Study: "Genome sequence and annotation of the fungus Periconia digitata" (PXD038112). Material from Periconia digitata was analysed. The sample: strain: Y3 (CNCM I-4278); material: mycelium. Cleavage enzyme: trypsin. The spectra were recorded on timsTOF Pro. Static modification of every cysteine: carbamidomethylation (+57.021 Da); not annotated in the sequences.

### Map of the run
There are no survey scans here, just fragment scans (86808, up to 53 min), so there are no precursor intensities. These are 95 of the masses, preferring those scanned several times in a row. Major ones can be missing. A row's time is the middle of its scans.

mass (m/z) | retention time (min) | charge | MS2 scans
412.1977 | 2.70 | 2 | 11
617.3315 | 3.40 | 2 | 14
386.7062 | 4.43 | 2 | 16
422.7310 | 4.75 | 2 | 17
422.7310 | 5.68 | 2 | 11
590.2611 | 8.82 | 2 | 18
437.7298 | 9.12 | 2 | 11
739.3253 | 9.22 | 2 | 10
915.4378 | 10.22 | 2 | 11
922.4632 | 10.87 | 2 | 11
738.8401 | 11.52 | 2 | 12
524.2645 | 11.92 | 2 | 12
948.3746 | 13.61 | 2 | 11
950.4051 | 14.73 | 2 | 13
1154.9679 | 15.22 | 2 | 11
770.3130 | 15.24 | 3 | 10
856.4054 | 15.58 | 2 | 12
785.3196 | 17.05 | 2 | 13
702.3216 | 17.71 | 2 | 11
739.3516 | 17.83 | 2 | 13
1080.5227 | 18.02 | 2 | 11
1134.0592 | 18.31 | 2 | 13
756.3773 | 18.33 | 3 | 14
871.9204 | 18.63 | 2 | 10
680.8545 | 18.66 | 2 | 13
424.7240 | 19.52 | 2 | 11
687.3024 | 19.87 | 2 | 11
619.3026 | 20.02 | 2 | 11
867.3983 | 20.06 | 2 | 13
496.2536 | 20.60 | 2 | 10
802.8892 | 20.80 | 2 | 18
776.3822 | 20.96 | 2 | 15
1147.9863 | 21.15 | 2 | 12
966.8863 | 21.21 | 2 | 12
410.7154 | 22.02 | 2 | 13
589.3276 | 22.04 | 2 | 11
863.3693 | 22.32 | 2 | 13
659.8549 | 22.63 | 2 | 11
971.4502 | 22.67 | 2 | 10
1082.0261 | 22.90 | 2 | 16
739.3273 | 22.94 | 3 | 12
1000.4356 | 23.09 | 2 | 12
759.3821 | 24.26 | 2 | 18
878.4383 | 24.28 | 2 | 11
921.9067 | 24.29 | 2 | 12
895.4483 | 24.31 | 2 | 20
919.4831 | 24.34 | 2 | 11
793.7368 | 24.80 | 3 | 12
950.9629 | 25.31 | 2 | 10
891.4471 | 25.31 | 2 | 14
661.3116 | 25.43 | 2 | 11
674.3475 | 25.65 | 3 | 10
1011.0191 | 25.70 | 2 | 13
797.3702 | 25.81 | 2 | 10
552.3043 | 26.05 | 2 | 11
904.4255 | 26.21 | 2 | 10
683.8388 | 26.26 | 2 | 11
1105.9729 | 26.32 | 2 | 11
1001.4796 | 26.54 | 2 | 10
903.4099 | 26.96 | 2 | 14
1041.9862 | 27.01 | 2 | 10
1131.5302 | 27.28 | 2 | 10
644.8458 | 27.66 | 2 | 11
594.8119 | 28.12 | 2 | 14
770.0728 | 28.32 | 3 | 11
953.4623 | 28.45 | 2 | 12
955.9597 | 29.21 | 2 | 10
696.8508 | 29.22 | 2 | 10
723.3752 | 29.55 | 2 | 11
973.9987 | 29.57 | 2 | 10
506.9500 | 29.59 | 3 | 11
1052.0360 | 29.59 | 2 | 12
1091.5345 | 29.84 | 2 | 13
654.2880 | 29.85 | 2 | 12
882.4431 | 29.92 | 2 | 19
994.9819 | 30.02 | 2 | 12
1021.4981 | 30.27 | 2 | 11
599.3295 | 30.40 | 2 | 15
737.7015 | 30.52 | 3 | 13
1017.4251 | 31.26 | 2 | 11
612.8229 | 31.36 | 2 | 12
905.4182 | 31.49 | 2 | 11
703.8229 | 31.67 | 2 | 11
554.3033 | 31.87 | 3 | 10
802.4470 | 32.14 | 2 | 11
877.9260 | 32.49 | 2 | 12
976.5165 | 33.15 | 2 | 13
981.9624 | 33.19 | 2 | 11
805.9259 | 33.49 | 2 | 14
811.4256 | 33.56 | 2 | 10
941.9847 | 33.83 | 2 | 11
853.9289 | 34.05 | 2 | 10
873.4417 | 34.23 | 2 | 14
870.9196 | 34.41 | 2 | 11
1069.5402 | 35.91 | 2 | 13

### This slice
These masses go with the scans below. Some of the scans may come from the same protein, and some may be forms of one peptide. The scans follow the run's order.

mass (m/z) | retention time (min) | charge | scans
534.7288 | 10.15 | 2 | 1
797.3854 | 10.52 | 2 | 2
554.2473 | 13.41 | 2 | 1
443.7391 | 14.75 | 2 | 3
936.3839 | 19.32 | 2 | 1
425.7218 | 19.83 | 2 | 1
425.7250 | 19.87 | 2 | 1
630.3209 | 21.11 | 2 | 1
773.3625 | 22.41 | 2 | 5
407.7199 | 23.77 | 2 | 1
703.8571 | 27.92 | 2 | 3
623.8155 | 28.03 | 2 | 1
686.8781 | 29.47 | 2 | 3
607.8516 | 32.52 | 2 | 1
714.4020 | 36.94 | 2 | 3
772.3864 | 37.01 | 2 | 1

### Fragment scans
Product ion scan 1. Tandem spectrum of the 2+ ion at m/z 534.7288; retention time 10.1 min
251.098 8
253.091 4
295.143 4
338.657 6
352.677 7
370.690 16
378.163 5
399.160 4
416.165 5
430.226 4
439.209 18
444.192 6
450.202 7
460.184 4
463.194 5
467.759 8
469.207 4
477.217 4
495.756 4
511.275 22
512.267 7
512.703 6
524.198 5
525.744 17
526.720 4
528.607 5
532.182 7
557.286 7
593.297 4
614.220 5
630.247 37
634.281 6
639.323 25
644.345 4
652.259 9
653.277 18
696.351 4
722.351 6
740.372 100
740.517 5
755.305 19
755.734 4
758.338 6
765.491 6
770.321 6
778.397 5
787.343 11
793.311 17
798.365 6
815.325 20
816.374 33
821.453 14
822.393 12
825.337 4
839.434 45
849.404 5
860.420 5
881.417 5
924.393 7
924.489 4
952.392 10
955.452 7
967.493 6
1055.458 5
Leading candidate: DHYVDYEK 60%
Annotated peaks: b_5 = 630.247, y_6 = 816.374, y_3 = 439.209, b_6 = 793.311, y_6-H2O = 798.365, y_7++ = 477.217, b_2 = 253.091

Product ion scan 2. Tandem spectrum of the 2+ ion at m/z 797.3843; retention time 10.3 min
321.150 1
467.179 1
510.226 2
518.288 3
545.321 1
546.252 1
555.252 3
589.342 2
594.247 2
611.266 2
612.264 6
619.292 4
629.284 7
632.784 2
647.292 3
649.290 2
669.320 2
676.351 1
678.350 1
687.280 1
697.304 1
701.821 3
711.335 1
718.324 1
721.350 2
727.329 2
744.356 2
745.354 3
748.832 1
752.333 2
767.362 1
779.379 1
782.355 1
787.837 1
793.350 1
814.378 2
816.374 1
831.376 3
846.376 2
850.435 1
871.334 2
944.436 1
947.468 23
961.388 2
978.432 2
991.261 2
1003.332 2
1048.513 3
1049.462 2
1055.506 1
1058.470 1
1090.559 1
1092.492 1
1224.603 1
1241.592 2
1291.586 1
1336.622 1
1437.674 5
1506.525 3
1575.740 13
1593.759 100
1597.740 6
Leading candidate: GVTGGSSTPSSSASGAVGK 99%
Annotated peaks: prec = 1593.759, y_11 = 947.468, b_8-H2O = 629.284, y_17 = 1437.674, b_10 = 831.376, y_6 = 518.288, y_12 = 1048.513, b_8 = 647.292, b_9 = 744.356, y_7 = 589.342, b_7 = 546.252, y_8 = 676.351, y_16 = 1336.622, b_16 = 1291.586, b_13-H2O = 1058.470, y_10 = 850.435

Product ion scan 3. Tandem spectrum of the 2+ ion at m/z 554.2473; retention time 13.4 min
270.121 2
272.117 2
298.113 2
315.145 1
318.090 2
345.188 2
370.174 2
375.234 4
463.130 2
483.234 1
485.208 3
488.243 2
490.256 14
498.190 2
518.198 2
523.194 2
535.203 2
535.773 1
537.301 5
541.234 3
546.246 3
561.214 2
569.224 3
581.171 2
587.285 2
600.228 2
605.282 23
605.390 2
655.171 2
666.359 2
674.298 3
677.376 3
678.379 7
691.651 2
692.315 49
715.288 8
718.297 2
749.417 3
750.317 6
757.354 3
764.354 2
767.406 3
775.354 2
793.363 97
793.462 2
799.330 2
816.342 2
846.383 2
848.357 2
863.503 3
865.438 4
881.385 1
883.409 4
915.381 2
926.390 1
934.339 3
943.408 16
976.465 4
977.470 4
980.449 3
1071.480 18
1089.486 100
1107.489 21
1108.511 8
Leading candidate: QWTSDDVTR 90%
Annotated peaks: y_7 = 793.363, y_6 = 692.315, y_5 = 605.282, y_4 = 490.256, y_3 = 375.234, y_6-H2O = 674.298, b_4-H2O = 485.208, b_2-NH3 = 298.113, y_5-H2O = 587.285, b_5-H2O = 600.228, y_7-H2O = 775.354, b_8-H2O = 915.381, int(SDD) = 318.090, b_2 = 315.145

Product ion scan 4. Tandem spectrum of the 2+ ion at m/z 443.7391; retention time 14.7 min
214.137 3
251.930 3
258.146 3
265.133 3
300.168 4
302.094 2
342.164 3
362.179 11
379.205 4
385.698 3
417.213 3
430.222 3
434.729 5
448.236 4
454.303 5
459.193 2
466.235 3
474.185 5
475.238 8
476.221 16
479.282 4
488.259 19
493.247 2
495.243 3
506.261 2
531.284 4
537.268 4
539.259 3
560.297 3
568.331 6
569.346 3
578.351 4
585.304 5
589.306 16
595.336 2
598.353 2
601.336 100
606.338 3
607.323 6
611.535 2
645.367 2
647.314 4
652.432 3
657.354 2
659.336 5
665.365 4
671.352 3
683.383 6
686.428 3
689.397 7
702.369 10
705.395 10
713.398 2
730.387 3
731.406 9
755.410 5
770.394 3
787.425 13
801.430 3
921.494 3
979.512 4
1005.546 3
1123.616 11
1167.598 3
Leading candidate: VWLANQR 55%
Annotated peaks: y_5 = 601.336, y_4 = 488.259, y_6 = 787.425, y_6-NH3 = 770.394, y_3 = 417.213, y_6-NH3++ = 385.698

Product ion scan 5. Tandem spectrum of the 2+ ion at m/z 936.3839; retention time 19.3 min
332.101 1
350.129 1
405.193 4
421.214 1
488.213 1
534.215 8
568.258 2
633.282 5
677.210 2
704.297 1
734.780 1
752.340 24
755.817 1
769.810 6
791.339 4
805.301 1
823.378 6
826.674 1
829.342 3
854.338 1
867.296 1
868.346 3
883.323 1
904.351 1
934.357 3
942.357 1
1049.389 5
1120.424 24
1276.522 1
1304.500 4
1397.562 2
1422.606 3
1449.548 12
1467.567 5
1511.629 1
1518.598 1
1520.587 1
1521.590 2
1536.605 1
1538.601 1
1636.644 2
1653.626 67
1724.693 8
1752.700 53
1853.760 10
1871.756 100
Leading candidate: SEDTEDKEDAPSYADVT 99%
Annotated peaks: prec = 1871.756, b_15 = 1653.626, b_16 = 1752.700, y_7 = 752.340, b_10 = 1120.424, b_13-H2O = 1449.548, a_16 = 1724.693, int(PSYAD) = 534.215, b_14++ = 769.810, y_8 = 823.378, b_13 = 1467.567, b_9 = 1049.389, int(PSYADV) = 633.282, y_4 = 405.193, b_12 = 1304.500, b_8 = 934.357, b_16-NH3++ = 868.346, y_5 = 568.258, b_14-NH3 = 1521.590, b_14 = 1538.601, b_14-H2O = 1520.587

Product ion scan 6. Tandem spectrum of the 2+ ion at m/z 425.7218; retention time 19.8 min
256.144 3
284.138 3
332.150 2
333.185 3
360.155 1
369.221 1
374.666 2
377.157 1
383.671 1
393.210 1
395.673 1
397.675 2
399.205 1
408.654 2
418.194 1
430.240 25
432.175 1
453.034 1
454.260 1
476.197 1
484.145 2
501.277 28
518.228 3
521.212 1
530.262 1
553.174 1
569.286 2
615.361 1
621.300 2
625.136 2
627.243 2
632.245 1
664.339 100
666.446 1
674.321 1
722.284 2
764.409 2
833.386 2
Leading candidate: SVYAPWK 75%
Annotated peaks: y_5 = 664.339, y_4 = 501.277, y_3 = 430.240, int(PW) = 284.138, int(PW-CO) = 256.144

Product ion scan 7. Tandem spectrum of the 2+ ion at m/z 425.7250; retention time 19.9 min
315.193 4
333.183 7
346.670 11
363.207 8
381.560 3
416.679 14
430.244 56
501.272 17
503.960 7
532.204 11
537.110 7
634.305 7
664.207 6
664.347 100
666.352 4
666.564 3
Leading candidate: SVYAPWK 98%
Annotated peaks: y_5 = 664.347, y_3 = 430.244, y_4 = 501.272

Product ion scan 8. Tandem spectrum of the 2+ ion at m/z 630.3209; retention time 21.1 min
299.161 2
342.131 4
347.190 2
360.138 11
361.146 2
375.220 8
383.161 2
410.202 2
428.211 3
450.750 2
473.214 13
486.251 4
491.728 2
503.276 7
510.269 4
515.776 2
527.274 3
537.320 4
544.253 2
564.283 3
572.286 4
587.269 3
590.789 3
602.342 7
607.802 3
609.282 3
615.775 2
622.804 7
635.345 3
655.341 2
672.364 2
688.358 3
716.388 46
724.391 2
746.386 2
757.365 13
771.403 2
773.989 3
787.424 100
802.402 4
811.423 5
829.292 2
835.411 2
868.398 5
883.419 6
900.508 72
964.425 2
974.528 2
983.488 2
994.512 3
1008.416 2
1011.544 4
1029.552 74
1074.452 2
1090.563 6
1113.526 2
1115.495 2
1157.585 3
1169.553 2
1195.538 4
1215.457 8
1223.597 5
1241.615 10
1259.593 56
Leading candidate: TEELANVQLDK 99%
Annotated peaks: y_7 = 787.424, y_9 = 1029.552, y_8 = 900.508, y_6 = 716.388, b_4 = 473.214, b_7 = 757.365, b_3 = 360.138, y_3 = 375.220, y_5 = 602.342, y_4 = 503.276, b_8-NH3 = 868.398, y_9-H2O = 1011.544, y_4-NH3 = 486.251, b_3-H2O = 342.131, int(ELAN) = 428.211, b_5 = 544.253, y_8++ = 450.750, b_10 = 1113.526

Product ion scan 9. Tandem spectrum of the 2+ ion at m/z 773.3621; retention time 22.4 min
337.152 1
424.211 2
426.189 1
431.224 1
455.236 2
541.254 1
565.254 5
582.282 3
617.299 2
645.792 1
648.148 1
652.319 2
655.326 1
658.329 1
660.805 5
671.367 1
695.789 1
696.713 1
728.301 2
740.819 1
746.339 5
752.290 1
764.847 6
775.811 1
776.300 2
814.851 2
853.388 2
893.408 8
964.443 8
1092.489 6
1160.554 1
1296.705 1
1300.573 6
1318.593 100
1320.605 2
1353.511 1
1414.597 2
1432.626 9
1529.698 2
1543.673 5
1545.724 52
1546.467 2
Leading candidate: LNPEQAFEGEQQR 99%
Annotated peaks: y_11 = 1318.593, prec = 1545.724, y_12 = 1432.626, y_7 = 893.408, y_8 = 964.443, y_9 = 1092.489, prec-NH3++ = 764.847, y_11-H2O = 1300.573, y_6 = 746.339, b_5-NH3 = 565.254, b_5 = 582.282, y_5 = 617.299

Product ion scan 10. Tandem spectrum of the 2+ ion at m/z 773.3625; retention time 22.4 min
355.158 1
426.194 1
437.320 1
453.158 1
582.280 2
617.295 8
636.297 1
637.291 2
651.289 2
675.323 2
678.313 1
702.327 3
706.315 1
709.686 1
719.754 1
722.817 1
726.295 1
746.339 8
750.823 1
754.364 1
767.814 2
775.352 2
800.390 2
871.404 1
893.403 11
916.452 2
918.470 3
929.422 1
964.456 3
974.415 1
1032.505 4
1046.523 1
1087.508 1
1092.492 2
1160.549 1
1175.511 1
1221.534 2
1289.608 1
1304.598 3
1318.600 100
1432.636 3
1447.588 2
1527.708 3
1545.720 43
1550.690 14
The same precursor as scan 9 and at about the same time. The peaks in common include that scan's b_5, y_5, y_6, y_7, y_8, y_9, y_11 and y_12.
Leading candidate: LNPEQAFEGEQQR 99%
Annotated peaks: y_11 = 1318.600, prec = 1545.720, y_7 = 893.403, y_6 = 746.339, y_5 = 617.295, y_8 = 964.456, y_12 = 1432.636, b_7 = 800.390, b_5 = 582.280, y_9 = 1092.492, y_11-NH3++ = 651.289, y_10 = 1221.534, int(PEQ) = 355.158, int(PEQA) = 426.194, b_6-NH3 = 636.297, b_8 = 929.422

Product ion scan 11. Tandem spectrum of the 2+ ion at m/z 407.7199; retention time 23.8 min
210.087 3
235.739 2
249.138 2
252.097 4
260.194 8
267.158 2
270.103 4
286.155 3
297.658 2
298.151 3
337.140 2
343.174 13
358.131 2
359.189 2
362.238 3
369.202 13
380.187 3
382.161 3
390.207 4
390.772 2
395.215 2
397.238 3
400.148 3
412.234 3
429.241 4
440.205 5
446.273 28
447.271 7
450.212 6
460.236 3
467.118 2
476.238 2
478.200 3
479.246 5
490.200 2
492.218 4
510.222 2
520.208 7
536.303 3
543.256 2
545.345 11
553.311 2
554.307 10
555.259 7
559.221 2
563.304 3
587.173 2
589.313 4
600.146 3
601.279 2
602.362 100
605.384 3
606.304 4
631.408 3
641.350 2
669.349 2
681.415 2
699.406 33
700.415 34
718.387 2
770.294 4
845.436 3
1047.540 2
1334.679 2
Leading candidate: DPGVWIK 99%
Annotated peaks: y_5 = 602.362, y_6 = 699.406, y_3 = 446.273, int(GVW) = 343.174, y_4 = 545.345, y_2 = 260.194, b_5 = 555.259, y_3-NH3 = 429.241, b_3 = 270.103, b_3-H2O = 252.097, int(VW) = 286.155, int(PGVWI) = 553.311

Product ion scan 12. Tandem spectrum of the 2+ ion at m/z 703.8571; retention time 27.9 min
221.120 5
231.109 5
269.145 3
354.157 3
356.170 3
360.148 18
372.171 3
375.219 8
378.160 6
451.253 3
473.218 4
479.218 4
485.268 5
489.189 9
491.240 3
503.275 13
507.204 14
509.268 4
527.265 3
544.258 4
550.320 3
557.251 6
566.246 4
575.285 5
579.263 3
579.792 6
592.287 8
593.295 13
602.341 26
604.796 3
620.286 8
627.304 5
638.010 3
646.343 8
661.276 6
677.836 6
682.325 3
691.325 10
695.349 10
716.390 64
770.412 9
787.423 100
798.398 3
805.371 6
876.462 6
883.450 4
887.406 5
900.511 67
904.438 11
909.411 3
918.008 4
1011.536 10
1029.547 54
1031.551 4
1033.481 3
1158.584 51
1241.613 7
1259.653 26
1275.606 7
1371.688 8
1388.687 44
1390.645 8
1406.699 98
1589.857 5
Relative to scan 8, this peptide measures about 147.07 Da heavier. Shared peaks include that scan's y_3, y_4, y_5, y_6, y_7, y_8 and y_9. Shifted by that mass: that scan's b_3 to 507.204 (b_4 here), b_4 to 620.286 (b_5 here), b_5 to 691.325 (b_6 here), b_7 to 904.438 (b_8 here).
Leading candidate: FTEELANVQLDK 99%
Annotated peaks: y_7 = 787.423, prec = 1406.699, y_8 = 900.511, y_6 = 716.390, y_9 = 1029.547, y_10 = 1158.584, y_11 = 1259.653, y_5 = 602.341, b_3-H2O = 360.148, b_4 = 507.204, y_4 = 503.275, b_8 = 904.438, prec-NH3++ = 695.349, y_9-H2O = 1011.536, b_6 = 691.325, b_4-H2O = 489.189, y_7-NH3 = 770.412, b_5 = 620.286, y_3 = 375.219, y_11-H2O = 1241.613, y_10++ = 579.792, b_3 = 378.160, b_7 = 805.371, b_8-NH3 = 887.406, y_4-H2O = 485.268, b_2-H2O = 231.109, int(TEEL) = 473.218, int(EEL) = 372.171

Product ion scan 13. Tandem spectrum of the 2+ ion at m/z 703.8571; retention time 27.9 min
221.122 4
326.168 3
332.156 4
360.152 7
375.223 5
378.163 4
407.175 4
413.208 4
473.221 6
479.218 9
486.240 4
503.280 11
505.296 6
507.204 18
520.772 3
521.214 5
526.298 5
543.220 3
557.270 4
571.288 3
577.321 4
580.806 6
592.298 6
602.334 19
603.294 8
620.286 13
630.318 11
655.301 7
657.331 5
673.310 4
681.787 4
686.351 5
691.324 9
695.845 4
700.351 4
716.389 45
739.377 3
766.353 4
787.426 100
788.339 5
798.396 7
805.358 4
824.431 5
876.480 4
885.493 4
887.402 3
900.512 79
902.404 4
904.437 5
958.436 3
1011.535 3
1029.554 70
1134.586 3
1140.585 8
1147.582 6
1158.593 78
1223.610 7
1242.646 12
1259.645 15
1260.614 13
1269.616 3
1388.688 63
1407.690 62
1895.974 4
Same precursor as scan 12 and at about the same time. The peaks in common include that scan's y_3, y_4, y_6, y_7, y_8, y_9, y_10 and y_11.
Leading candidate: FTEELANVQLDK 99%
Annotated peaks: y_7 = 787.426, y_8 = 900.512, y_10 = 1158.593, y_9 = 1029.554, y_6 = 716.389, b_4 = 507.204, y_11 = 1259.645, b_5 = 620.286, b_11 = 1260.614, y_4 = 503.280, y_11++ = 630.318, b_6 = 691.324, y_10-H2O = 1140.585, b_3-H2O = 360.152, int(TEEL) = 473.221, a_5 = 592.298, y_3 = 375.223, b_8 = 904.437, b_7-NH3 = 788.339, b_6-H2O = 673.310, b_7 = 805.358, b_3 = 378.163, b_8-NH3 = 887.402, y_10-NH3++ = 571.288, y_9-H2O = 1011.535

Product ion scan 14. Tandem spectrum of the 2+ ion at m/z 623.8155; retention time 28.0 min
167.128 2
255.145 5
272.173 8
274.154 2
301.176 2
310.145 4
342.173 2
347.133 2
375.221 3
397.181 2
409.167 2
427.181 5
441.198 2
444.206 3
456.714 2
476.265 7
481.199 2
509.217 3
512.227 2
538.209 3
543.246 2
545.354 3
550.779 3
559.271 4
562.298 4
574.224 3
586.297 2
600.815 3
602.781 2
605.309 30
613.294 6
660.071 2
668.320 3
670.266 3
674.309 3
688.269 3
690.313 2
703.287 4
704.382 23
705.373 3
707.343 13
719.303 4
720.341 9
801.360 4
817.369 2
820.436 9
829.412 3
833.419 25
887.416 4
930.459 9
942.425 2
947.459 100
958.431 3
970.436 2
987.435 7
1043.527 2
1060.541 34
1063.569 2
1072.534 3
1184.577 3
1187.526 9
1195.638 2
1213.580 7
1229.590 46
Leading candidate: WLNEVETDIK 99%
Annotated peaks: y_8 = 947.459, y_9 = 1060.541, y_5 = 605.309, y_7 = 833.419, y_6 = 704.382, a_2 = 272.173, y_4 = 476.265, b_8 = 987.435, y_3 = 375.221, y_9-NH3 = 1043.527, b_4 = 543.246, b_3-NH3 = 397.181

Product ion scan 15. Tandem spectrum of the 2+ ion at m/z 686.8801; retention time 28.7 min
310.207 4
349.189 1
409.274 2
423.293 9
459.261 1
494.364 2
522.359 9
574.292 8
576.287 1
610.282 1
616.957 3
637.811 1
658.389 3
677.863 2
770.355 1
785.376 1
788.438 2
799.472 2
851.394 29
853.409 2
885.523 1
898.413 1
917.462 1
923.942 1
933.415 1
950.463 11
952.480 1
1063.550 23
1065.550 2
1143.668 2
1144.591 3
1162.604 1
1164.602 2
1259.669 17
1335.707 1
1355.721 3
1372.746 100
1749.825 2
Leading candidate: LPVLVYNPQSSR 99%
Annotated peaks: prec = 1372.746, y_7 = 851.394, y_9 = 1063.550, y_11 = 1259.669, y_8 = 950.463, b_4 = 423.293, b_5 = 522.359, y_5 = 574.292, b_3 = 310.207, y_10-H2O = 1144.591, b_7 = 799.472, a_5 = 494.364, prec-H2O++ = 677.863, y_10 = 1162.604, y_3 = 349.189

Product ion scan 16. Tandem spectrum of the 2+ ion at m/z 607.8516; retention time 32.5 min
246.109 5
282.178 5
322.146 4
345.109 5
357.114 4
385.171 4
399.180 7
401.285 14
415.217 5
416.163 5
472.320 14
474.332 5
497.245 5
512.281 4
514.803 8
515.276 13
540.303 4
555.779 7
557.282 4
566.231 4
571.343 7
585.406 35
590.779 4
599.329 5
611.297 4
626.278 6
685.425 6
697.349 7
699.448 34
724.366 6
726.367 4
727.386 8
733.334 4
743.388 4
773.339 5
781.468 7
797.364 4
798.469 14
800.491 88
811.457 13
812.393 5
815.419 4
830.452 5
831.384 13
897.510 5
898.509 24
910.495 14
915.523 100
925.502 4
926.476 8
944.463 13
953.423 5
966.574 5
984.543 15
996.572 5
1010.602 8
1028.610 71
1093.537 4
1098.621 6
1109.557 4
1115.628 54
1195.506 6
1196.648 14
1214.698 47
Leading candidate: VSLDTNLALIR 99%
Annotated peaks: y_8 = 915.523, y_7 = 800.491, y_9 = 1028.610, y_10 = 1115.628, prec = 1214.698, y_5 = 585.406, y_6 = 699.448, y_3 = 401.285, y_4 = 472.320, b_9-NH3 = 910.495, y_9++ = 514.803, y_9-H2O = 1010.602, y_10-NH3 = 1098.621, b_4 = 415.217, b_3-H2O = 282.178, y_8-H2O = 897.510, b_7-NH3 = 726.367, b_7 = 743.388

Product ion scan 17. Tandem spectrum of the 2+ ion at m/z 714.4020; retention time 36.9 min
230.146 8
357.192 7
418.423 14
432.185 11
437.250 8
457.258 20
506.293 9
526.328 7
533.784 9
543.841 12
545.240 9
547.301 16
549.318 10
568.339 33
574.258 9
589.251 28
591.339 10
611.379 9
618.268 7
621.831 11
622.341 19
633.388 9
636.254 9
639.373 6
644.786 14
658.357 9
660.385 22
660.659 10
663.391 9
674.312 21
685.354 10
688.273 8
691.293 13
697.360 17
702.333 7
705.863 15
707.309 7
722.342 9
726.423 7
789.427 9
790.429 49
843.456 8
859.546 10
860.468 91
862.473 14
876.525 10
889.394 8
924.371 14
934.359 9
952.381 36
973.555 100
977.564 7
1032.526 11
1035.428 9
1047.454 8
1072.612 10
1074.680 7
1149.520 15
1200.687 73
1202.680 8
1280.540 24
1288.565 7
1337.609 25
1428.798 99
Leading candidate: LNQVLAELDAITK 99%
Annotated peaks: y_9 = 973.555, y_8 = 860.468, y_11 = 1200.687, b_5 = 568.339, y_6 = 660.385, b_6-NH3 = 622.341, y_5 = 547.301, y_10 = 1072.612, a_6 = 611.379, y_7 = 789.427, b_4-H2O = 437.250, y_2-H2O = 230.146, b_6 = 639.373

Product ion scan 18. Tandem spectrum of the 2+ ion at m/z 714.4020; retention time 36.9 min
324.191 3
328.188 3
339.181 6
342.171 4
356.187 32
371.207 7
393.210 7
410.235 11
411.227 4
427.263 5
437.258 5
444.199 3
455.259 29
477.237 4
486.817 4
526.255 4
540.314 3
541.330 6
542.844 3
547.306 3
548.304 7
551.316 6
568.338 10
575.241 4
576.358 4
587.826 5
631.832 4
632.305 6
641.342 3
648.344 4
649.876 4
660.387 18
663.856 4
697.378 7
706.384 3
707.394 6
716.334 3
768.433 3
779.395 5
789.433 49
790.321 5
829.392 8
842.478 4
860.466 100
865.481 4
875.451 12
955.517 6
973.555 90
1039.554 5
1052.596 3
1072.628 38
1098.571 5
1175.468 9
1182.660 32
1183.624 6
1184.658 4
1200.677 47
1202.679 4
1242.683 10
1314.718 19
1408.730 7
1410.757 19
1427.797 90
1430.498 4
Same precursor as scan 17 and at about the same time. The peaks in common include scan 17's b_5, y_5, y_6, y_7, y_8, y_9, y_10 and y_11.
Leading candidate: LNQVLAELDAITK 99%
Annotated peaks: y_8 = 860.466, prec = 1427.797, y_9 = 973.555, y_7 = 789.433, y_11 = 1200.677, y_10 = 1072.628, b_3 = 356.187, y_11-H2O = 1182.660, b_4 = 455.259, y_12 = 1314.718, y_6 = 660.387, b_5 = 568.338, b_5-NH3 = 551.316, a_4 = 427.263, b_7 = 768.433, y_5 = 547.306

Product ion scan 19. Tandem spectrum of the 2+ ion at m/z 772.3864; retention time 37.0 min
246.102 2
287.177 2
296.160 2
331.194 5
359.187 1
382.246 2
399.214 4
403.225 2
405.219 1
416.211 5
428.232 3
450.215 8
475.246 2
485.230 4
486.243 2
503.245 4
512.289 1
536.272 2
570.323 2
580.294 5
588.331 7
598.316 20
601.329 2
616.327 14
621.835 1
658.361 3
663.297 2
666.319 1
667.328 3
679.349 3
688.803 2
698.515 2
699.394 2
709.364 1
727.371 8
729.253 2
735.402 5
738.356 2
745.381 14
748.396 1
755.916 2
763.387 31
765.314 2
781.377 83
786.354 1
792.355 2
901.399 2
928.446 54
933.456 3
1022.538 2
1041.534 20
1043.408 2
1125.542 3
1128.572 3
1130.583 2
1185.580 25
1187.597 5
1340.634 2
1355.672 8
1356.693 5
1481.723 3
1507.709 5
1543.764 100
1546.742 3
Leading candidate: STGLGSLFPSFSTSR 90%
Annotated peaks: prec = 1543.764, y_7 = 781.377, y_8 = 928.446, b_8 = 763.387, y_11 = 1185.580, y_9 = 1041.534, b_7-H2O = 598.316, b_8-H2O = 745.381, b_7 = 616.327, y_13 = 1355.672, a_7 = 588.331, a_8 = 735.402, a_4 = 331.194, b_5 = 416.211, b_6 = 503.245, b_6-H2O = 485.230, y_10 = 1128.572, a_6 = 475.246, b_3 = 246.102, y_6-H2O = 666.319, b_4 = 359.187

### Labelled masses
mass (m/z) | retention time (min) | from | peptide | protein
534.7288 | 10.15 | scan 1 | DHYVDYEK (uncertain) | SPX domain-containing protein (A0A9W4U7U1), if the peptide is right
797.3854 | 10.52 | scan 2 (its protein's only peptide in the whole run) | GVTGGSSTPSSSASGAVGK | DUF1989 domain-containing protein (A0A9W4XU71) (rests on one peptide)
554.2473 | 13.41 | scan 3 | QWTSDDVTR | SPX domain-containing protein (A0A9W4U7U1)
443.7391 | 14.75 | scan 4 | VWLANQR (uncertain) | SPX domain-containing protein (A0A9W4U7U1), if the peptide is right
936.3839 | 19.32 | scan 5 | SEDTEDKEDAPSYADVT | SPX domain-containing protein (A0A9W4U7U1)
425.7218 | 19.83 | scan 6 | SVYAPWK (uncertain) | SPX domain-containing protein (A0A9W4U7U1), if the peptide is right
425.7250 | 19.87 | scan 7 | SVYAPWK | SPX domain-containing protein (A0A9W4U7U1)
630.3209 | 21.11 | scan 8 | TEELANVQLDK | SPX domain-containing protein (A0A9W4U7U1)
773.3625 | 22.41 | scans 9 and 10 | LNPEQAFEGEQQR | SPX domain-containing protein (A0A9W4U7U1)
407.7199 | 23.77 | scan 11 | DPGVWIK | SPX domain-containing protein (A0A9W4U7U1)
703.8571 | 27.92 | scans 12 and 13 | FTEELANVQLDK | SPX domain-containing protein (A0A9W4U7U1)
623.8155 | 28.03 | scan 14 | WLNEVETDIK | SPX domain-containing protein (A0A9W4U7U1)
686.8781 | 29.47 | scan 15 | LPVLVYNPQSSR | SPX domain-containing protein (A0A9W4U7U1)
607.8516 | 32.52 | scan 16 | VSLDTNLALIR | SPX domain-containing protein (A0A9W4U7U1)
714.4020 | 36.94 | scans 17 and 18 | LNQVLAELDAITK | SPX domain-containing protein (A0A9W4U7U1)
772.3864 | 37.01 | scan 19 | STGLGSLFPSFSTSR | SPX domain-containing protein (A0A9W4U7U1)

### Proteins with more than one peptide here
- Scans 3, 5, 7, 8, 9, 10, 11, 12, 13, 14, 15, 16, 17, 18 and 19: 12 peptides of SPX domain-containing protein (PDIGIT_LOCUS4102, A0A9W4U7U1). These scans cover residues 17-23, 44-64, 96-112, 127-139, 251-262, 408-418, 513-535, 625-639 and 657-663 of its 809 residues. Scans 1, 4 and 6 may belong here too.